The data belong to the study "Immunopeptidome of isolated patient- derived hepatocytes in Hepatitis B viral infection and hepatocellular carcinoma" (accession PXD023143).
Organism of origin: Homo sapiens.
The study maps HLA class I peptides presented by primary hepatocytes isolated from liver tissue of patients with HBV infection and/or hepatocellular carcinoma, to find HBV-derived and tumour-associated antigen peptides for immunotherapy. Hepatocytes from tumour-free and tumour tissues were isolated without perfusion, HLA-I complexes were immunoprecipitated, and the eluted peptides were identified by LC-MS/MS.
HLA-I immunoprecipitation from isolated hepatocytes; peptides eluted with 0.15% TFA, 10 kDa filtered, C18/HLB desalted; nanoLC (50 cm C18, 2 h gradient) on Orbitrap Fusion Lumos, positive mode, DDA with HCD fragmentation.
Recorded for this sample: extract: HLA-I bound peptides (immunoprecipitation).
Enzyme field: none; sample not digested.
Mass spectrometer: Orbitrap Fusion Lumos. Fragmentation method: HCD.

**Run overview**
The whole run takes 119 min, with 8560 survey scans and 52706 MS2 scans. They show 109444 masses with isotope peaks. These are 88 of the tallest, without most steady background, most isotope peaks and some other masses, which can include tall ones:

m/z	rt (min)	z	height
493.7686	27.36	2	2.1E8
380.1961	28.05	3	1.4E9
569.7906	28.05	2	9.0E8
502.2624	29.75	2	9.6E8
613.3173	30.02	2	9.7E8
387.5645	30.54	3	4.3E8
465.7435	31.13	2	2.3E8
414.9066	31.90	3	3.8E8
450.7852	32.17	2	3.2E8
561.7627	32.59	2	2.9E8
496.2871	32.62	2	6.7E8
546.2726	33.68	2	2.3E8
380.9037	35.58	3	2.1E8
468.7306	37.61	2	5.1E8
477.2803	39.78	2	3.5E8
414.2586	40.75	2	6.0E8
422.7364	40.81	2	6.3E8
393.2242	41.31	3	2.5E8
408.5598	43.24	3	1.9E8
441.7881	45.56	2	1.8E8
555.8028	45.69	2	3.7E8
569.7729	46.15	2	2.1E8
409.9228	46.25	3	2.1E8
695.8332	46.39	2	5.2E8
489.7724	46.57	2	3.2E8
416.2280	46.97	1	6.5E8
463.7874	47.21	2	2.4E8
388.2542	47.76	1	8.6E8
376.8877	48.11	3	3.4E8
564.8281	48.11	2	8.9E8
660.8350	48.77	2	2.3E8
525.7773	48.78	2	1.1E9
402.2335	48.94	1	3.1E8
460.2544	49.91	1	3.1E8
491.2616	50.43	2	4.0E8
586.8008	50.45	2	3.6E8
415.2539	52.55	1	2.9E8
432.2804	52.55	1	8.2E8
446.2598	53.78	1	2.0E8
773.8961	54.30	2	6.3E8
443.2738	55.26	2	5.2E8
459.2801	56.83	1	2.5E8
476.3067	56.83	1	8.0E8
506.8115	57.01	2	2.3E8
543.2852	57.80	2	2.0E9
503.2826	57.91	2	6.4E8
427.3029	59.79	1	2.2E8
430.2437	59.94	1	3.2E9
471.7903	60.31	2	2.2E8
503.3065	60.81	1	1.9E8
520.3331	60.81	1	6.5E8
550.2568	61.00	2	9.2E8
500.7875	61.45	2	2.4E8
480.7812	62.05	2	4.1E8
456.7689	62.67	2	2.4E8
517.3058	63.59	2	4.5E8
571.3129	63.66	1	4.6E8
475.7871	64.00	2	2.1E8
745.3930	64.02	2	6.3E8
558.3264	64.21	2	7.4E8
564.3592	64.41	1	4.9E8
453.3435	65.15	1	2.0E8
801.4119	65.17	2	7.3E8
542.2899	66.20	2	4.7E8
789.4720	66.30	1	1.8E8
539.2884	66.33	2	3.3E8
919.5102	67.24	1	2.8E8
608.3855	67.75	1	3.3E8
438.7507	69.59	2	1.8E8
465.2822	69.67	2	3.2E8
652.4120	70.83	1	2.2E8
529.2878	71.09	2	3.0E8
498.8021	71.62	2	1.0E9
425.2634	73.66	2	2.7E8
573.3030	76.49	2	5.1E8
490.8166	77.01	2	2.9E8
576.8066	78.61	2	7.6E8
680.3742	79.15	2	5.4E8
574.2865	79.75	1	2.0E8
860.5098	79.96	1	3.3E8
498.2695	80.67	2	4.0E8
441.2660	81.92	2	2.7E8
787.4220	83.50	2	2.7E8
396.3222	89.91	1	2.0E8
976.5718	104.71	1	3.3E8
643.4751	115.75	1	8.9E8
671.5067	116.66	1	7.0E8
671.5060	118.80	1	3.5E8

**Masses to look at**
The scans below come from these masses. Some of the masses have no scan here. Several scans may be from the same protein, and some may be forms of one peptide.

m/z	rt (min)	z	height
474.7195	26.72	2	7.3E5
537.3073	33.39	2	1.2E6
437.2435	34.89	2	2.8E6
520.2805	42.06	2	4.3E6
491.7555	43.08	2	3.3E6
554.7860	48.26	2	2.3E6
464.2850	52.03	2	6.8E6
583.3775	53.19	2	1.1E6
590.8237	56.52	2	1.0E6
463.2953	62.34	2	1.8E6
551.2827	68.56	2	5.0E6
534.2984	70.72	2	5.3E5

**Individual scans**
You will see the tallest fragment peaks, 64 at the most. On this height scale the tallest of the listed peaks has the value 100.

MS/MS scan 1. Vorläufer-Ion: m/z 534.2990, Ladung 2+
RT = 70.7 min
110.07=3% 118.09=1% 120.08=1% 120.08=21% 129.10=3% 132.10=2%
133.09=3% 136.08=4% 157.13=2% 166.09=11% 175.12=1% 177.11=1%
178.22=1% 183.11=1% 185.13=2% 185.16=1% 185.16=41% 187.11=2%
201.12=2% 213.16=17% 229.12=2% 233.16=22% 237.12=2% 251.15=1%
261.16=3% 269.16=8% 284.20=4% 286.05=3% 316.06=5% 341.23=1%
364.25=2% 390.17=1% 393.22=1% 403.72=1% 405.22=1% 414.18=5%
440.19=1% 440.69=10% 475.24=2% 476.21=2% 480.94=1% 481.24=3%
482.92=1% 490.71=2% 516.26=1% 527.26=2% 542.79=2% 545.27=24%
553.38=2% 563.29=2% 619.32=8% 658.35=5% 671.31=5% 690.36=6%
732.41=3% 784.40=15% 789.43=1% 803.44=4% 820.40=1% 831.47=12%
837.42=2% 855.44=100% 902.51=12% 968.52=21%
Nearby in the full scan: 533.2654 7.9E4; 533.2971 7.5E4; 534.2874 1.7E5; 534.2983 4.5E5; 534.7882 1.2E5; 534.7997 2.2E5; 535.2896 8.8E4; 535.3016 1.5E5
Ion assignments:
166.09,y1+ +F
237.12,y2+ +A
671.31,y5+ +RYD
784.40,y6+ +I
855.44,y7+ +A
968.52,y8+ +L
213.16,b2+ +VL
284.20,b3+ +A
553.38,b5+ +IR
831.47,b7+ +YD
902.51,b8+ +A
837.42,y7-H2O+
185.16,a2+
157.13,internal LA-CO
185.13,internal LA
341.23,internal AIR
120.08,F immonium
136.08,Y immonium
First choice: VLAIRYDAF (almost certain, 99%)
Source protein: Nucleolar protein 58 (NOP58, Q9Y2X3)

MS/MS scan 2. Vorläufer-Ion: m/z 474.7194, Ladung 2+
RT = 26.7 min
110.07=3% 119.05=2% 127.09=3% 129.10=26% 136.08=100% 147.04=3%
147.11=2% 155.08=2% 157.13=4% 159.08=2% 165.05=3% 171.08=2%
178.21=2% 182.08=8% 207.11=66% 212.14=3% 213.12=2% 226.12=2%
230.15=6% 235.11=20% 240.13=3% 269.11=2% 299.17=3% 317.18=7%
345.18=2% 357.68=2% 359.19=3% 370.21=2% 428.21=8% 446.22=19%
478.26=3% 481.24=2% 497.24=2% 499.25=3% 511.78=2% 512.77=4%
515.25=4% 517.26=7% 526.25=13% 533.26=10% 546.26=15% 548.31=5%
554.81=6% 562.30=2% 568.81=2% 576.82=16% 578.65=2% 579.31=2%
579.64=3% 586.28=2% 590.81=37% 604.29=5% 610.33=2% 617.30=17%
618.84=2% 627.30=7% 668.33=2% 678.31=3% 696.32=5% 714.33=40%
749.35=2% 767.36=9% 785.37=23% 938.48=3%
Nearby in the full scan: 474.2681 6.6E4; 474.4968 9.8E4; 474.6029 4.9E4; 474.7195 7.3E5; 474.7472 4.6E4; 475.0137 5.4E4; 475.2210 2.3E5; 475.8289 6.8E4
Ion assignments:
182.08,y1+ +Y
269.11,y2+ +S
526.25,y4+ +KE
627.30,y5+ +T
714.33,y6+ +S
785.37,y7+ +A
235.11,b2+ +YA
767.36,b7+
696.32,y6-H2O+
749.35,b7-H2O+
207.11,a2+
159.08,internal AS
212.14,internal TK-H2O
230.15,internal TK
299.17,internal STK-H2O
317.18,internal STK
345.18,internal KES
359.19,internal TKE
446.22,internal STKE
136.08,Y immonium
First choice: YASTKESY (almost certain, 99%)
Source protein: Perilipin-3 (PLIN3, O60664)

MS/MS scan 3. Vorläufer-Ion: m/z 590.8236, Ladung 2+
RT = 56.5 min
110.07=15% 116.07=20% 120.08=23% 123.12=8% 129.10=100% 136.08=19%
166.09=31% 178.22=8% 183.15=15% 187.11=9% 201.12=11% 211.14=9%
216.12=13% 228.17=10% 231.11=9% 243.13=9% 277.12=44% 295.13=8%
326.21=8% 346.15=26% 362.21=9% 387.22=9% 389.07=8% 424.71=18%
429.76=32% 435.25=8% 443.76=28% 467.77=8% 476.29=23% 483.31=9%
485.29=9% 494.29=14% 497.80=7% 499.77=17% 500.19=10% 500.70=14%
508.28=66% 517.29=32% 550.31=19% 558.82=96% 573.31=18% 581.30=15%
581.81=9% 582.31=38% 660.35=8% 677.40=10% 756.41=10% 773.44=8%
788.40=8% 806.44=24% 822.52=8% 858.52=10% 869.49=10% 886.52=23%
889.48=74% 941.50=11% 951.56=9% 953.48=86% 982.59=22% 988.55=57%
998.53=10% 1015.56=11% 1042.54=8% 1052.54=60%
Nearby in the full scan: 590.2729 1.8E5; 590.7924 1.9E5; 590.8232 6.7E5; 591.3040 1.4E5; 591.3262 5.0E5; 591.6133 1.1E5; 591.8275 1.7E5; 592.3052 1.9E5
Ion assignments:
166.09,y1+ +F
295.13,y2+ +E
677.40,y5+ +RLI
806.44,y6+ +E
953.48,y7+ +M(ox)
1052.54,y8+ +V
228.17,b2+ +KV
660.35,b5+ +M(ox)ER
773.44,b6+ +L
387.22,b6++
886.52,b7+ +I
443.76,b7++
1015.56,b8+ +E
508.28,b8++
277.12,y2-H2O+
889.48,y7-CH4SO+
988.55,y8-CH4SO+
211.14,b2-NH3+
756.41,b6-NH3+
822.52,b7-CH4SO+
869.49,b7-NH3+
435.25,b7-NH3++
951.56,b8-CH4SO+
998.53,b8-NH3+
499.77,b8-NH3++
858.52,a7+
558.82,precursor-CH4SO++
581.81,precursor-H2O++
582.31,precursor-NH3++
243.13,internal IE
120.08,F immonium
First choice: KVM(ox)ERLIEF (almost certain, 99%)
Source protein: Kelch-like ECH-associated protein 1 (KEAP1, Q14145)

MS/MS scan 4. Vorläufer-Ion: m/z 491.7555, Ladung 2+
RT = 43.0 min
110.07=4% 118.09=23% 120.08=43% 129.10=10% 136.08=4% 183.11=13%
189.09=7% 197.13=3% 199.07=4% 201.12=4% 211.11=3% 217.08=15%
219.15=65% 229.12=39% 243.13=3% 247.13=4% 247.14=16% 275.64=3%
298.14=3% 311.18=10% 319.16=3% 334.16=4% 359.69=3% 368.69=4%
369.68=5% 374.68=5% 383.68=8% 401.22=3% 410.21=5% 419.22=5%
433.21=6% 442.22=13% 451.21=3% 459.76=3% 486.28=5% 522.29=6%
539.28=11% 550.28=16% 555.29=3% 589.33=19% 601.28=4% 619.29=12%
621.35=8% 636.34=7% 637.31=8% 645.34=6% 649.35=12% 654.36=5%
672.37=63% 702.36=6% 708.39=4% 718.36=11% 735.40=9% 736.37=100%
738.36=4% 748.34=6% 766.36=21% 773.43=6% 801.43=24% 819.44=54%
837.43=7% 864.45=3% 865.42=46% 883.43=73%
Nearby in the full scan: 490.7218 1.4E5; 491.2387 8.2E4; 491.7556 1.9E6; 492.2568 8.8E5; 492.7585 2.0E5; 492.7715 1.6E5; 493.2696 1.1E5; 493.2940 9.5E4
Ion assignments:
118.09,y1+ +V
247.13,y2+ +E
334.16,y3+ +S
589.33,y5+ +RV
883.43,y7+ +FM(ox)
442.22,y7++
247.14,b2+ +VF
550.28,b4+ +M(ox)R
275.64,b4++
649.35,b5+ +V
368.69,b6++ +S
865.42,b7+ +E
433.21,b7++
229.12,y2-H2O+
672.37,y6-CH4SO+
819.44,y7-CH4SO+
486.28,b4-CH4SO+
359.69,b6-H2O++
801.43,b7-CH4SO+
219.15,a2+
522.29,a4+
621.35,a5+
837.43,a7+
459.76,precursor-CH4SO++
189.09,internal SE-CO
199.07,internal SE-H2O
217.08,internal SE
451.21,internal FM(ox)R
120.08,F immonium
First choice: VFM(ox)RVSEV (almost certain, 99%)
Source protein: Transcriptional activator protein Pur-alpha (PURA, Q00577)

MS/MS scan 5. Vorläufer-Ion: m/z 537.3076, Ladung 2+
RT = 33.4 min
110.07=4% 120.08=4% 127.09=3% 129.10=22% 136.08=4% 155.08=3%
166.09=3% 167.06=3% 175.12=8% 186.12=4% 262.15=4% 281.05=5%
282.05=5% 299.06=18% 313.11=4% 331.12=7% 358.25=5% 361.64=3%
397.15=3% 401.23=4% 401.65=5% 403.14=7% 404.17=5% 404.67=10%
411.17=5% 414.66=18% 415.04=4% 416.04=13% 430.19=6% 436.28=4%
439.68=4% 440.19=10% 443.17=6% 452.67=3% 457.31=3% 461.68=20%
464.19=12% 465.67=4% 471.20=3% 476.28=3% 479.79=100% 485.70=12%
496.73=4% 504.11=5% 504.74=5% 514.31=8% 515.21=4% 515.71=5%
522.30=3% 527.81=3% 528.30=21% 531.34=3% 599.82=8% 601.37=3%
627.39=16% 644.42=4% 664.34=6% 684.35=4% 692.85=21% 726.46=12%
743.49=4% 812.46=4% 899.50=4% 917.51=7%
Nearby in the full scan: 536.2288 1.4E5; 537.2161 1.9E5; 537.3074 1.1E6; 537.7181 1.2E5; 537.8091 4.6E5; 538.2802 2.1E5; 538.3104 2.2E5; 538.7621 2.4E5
Ion assignments:
175.12,y1+ +R
262.15,y2+ +S
531.34,y4+ +IR
644.42,y5+ +L
743.49,y6+ +V
436.28,y7++ +Q
479.79,y8++ +S
331.12,b3+ +DSQ
430.19,b4+ +V
812.46,b7+ +LIR
899.50,b8+ +S
401.23,y3-NH3+
514.31,y4-NH3+
627.39,y5-NH3+
726.46,y6-NH3+
313.11,b3-H2O+
528.30,precursor-H2O++
First choice: DSQVLIRSR (almost certain, 99%)
Source protein: ER membrane protein complex subunit 3 (EMC3, Q9P0I2)

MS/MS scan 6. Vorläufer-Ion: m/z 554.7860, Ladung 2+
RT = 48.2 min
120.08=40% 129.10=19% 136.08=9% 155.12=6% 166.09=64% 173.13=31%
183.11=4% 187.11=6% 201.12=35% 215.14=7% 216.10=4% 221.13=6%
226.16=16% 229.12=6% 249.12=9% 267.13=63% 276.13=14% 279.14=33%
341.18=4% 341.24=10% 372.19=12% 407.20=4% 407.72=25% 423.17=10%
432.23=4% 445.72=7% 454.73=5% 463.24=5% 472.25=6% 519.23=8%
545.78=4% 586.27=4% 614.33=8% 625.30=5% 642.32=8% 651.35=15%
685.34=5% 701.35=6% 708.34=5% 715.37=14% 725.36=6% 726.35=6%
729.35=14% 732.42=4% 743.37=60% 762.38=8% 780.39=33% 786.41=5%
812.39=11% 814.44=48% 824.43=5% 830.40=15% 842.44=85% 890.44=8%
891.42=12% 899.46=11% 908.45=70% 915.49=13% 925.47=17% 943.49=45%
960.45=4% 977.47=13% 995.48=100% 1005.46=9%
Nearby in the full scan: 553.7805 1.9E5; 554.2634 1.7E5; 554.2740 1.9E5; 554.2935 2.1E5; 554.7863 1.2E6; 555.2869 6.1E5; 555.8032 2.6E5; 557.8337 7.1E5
Ion assignments:
166.09,y1+ +F
267.13,y2+ +T
651.35,y5+ +REV
780.39,y6+ +E
908.45,y7+ +Q
454.73,y7++
995.48,y8+ +S
201.12,b2+ +LS
614.33,b5+ +QER
743.37,b6+ +E
372.19,b6++
842.44,b7+ +V
943.49,b8+ +T
472.25,b8++
249.12,y2-H2O+
762.38,y6-H2O+
890.44,y7-H2O+
891.42,y7-NH3+
445.72,y7-H2O++
977.47,y8-H2O+
183.11,b2-H2O+
725.36,b6-H2O+
726.35,b6-NH3+
824.43,b7-H2O+
925.47,b8-H2O+
463.24,b8-H2O++
173.13,a2+
715.37,a6+
814.44,a7+
915.49,a8+
545.78,precursor-H2O++
216.10,internal SQ
229.12,internal EV
120.08,F immonium
First choice: LSQEREVTF (almost certain, 99%)
Source protein: Ras-related protein Rab-17 (RAB17, Q9H0T7)

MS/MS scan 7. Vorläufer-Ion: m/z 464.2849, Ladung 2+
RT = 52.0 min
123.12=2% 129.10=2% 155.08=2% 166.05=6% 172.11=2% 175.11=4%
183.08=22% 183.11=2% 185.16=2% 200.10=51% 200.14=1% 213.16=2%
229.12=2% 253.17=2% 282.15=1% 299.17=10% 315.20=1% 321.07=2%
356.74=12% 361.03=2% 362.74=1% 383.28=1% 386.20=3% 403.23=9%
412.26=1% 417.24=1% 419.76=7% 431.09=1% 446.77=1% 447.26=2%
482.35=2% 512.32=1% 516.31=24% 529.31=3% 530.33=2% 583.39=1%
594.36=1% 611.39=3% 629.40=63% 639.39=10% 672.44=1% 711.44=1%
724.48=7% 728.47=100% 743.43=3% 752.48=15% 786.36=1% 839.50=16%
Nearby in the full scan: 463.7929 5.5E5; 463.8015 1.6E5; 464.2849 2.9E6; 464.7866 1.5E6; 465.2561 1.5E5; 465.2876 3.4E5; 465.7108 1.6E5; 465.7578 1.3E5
Ion assignments:
403.23,y3+ +REV
516.31,y4+ +I
629.40,y5+ +L
315.20,y5++
728.47,y6+ +V
200.10,b2+ +AQ
299.17,b3+ +V
412.26,b4+ +L
229.12,y2-H2O+
386.20,y3-NH3+
611.39,y5-H2O+
711.44,y6-NH3+
839.50,y7-NH3+
419.76,y7-H2O++
183.08,b2-NH3+
282.15,b3-NH3+
172.11,a2+
185.16,internal VL-CO
213.16,internal VL
383.28,internal LIR
482.35,internal VLIR
512.32,internal LIRE
First choice: AQVLIREV (almost certain, 99%)
Source protein: PH-interacting protein (PHIP, Q8WWQ0)

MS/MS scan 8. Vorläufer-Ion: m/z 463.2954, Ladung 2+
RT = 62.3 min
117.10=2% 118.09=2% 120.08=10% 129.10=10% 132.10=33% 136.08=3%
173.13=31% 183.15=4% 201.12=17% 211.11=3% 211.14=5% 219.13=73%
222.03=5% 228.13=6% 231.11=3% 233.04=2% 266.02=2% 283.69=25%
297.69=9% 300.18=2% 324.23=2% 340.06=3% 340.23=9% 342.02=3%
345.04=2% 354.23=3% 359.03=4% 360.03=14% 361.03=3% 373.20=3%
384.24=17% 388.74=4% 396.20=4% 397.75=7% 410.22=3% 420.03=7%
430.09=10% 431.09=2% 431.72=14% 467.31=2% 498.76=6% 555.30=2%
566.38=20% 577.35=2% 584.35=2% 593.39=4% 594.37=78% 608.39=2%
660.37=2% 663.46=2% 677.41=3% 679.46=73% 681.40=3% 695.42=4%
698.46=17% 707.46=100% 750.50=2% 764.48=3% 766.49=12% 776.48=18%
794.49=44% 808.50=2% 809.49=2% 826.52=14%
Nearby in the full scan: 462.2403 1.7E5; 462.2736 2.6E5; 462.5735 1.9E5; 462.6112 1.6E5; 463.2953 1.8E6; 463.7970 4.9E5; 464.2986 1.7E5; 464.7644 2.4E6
Ion assignments:
132.10,y1+ +I
219.13,y2+ +S
698.46,y6+
826.52,y7+ +Q
228.13,b2+ +VQ
384.24,b3+ +R
594.37,b5+ +PI
297.69,b5++
707.46,b6+ +I
354.23,b6++
794.49,b7+ +S
397.75,b7++
201.12,y2-H2O+
808.50,y7-H2O+
809.49,y7-NH3+
211.11,b2-NH3+
577.35,b5-NH3+
776.48,b7-H2O+
388.74,b7-H2O++
566.38,a5+
679.46,a6+
766.49,a7+
183.15,internal PI-CO
211.14,internal PI
324.23,internal PII
First choice: VQRPIISI (almost certain, 99%)
Source protein: Tubby-related protein 4 (TULP4, Q9NRJ4)

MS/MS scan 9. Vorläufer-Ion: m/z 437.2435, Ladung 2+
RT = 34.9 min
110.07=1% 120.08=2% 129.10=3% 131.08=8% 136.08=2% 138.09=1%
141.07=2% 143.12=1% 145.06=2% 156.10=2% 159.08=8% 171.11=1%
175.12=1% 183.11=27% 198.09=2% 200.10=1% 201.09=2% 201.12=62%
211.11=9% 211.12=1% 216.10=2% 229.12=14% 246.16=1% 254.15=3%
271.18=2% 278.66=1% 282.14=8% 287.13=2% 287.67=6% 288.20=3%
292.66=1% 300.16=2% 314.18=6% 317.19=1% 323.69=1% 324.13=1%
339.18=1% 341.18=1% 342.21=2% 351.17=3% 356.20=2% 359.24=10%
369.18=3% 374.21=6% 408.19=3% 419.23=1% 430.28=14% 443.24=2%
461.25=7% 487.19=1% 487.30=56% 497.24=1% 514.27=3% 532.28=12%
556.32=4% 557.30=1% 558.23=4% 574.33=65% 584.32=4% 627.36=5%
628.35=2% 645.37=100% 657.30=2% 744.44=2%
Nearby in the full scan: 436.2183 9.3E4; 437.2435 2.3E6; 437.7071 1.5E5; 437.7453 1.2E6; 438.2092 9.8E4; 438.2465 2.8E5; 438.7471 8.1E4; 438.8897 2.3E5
Ion assignments:
288.20,y2+ +RI
359.24,y3+ +A
430.28,y4+ +A
487.30,y5+ +G
574.33,y6+ +S
287.67,y6++
645.37,y7+ +A
744.44,y8+ +V
229.12,b2+ +EV
300.16,b3+ +A
271.18,y2-NH3+
342.21,y3-NH3+
556.32,y6-H2O+
557.30,y6-NH3+
278.66,y6-H2O++
627.36,y7-H2O+
314.18,y7-H2O++
211.11,b2-H2O+
282.14,b3-H2O+
369.18,b4-H2O+
201.12,a2+
131.08,internal AS-CO
141.07,internal AS-H2O
143.12,internal VA-CO
145.06,internal SG
159.08,internal AS
171.11,internal VA
198.09,internal ASG-H2O
200.10,internal GAA
216.10,internal ASG
287.13,internal ASGA
356.20,internal GAAR
First choice: EVASGAARI (almost certain, 99%)
Source protein: C-terminal-binding protein 1 (CTBP1, Q13363) (or a close relative)

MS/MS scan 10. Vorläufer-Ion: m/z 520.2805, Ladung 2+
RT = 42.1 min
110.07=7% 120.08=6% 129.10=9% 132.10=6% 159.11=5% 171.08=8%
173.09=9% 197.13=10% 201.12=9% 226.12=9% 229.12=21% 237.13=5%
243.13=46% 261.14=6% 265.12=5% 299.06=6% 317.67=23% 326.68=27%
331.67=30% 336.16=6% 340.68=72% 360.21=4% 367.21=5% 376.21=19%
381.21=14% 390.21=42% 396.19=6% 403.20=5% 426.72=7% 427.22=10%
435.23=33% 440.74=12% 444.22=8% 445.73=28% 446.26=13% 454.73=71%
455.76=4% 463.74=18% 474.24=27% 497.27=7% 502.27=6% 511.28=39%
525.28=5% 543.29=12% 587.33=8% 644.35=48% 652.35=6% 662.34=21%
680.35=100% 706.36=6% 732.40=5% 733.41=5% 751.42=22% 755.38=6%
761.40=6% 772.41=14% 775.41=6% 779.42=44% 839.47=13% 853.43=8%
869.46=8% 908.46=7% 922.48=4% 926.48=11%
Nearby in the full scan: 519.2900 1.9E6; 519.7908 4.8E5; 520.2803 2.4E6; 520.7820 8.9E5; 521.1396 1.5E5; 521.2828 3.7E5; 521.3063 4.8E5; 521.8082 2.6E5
Ion assignments:
132.10,y1+ +L
261.14,y2+ +E
360.21,y3+ +V
497.27,y4+ +H
839.47,y7+ +SRV
455.76,y8++ +A
444.22,b4+
543.29,b5+ +V
680.35,b6+ +H
340.68,b6++
779.42,b7+ +V
390.21,b7++
908.46,b8+ +E
454.73,b8++
243.13,y2-H2O+
525.28,b5-H2O+
662.34,b6-H2O+
331.67,b6-H2O++
761.40,b7-H2O+
381.21,b7-H2O++
445.73,b8-H2O++
173.09,a2+
652.35,a6+
751.42,a7+
511.28,precursor-H2O++
201.12,internal VE-CO
229.12,internal VE
237.13,internal VH
110.07,H immonium
First choice: EASRVHVEL (almost certain, 99%)
Source protein: Ephrin type-A receptor 1 (EPHA1, P21709)

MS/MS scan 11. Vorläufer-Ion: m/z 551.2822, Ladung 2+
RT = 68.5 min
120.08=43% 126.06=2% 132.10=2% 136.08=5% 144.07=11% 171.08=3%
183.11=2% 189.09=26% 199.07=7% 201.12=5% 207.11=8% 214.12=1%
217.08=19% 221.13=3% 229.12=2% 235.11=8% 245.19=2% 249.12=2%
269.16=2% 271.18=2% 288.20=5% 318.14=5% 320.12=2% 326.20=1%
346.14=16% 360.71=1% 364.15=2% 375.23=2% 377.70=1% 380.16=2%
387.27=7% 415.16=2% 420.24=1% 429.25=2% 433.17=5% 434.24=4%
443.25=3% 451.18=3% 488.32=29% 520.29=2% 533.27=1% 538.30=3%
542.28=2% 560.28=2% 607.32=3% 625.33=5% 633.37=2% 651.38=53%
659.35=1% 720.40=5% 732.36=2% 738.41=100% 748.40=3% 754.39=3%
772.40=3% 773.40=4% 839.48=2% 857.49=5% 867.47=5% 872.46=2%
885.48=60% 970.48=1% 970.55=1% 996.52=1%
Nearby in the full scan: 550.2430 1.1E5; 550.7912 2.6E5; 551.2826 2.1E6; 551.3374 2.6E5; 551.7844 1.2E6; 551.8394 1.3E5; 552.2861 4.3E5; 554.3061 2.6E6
Ion assignments:
132.10,y1+ +I
288.20,y2+ +R
387.27,y3+ +V
488.32,y4+ +T
651.38,y5+ +Y
326.20,y5++
738.41,y6+ +S
885.48,y7+ +F
443.25,y7++
217.08,b2+ +DT
364.15,b3+ +F
451.18,b4+ +S
271.18,y2-NH3+
633.37,y5-H2O+
720.40,y6-H2O+
360.71,y6-H2O++
867.47,y7-H2O+
434.24,y7-H2O++
199.07,b2-H2O+
346.14,b3-H2O+
433.17,b4-H2O+
189.09,a2+
542.28,precursor-H2O++
183.11,internal TV-H2O
201.12,internal TV
207.11,internal FS-CO
221.13,internal TF-CO
235.11,internal FS
249.12,internal TF
520.29,internal YTVR
120.08,F immonium
136.08,Y immonium
First choice: DTFSYTVRI (almost certain, 99%)
Source protein: Importin-9 (IPO9, Q96P70)

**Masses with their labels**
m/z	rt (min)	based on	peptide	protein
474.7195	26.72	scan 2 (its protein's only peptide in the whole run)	YASTKESY	PLIN3 (rests on one peptide)
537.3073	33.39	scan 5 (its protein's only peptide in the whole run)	DSQVLIRSR	EMC3 (rests on one peptide)
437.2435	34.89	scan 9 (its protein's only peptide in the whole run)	EVASGAARI	CTBP1 (or a close relative) (rests on one peptide)
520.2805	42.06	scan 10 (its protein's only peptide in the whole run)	EASRVHVEL	EPHA1 (rests on one peptide)
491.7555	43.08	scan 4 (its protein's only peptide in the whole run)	VFM(ox)RVSEV	PURA (rests on one peptide)
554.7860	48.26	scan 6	LSQEREVTF	RAB17
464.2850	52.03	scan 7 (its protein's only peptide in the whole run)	AQVLIREV	PHIP (rests on one peptide)
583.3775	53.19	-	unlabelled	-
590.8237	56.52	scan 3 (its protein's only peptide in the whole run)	KVM(ox)ERLIEF	KEAP1 (rests on one peptide)
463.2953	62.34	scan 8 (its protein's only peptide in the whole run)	VQRPIISI	TULP4 (rests on one peptide)
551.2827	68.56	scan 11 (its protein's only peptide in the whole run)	DTFSYTVRI	IPO9 (rests on one peptide)
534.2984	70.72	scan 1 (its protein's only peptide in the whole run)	VLAIRYDAF	NOP58 (rests on one peptide)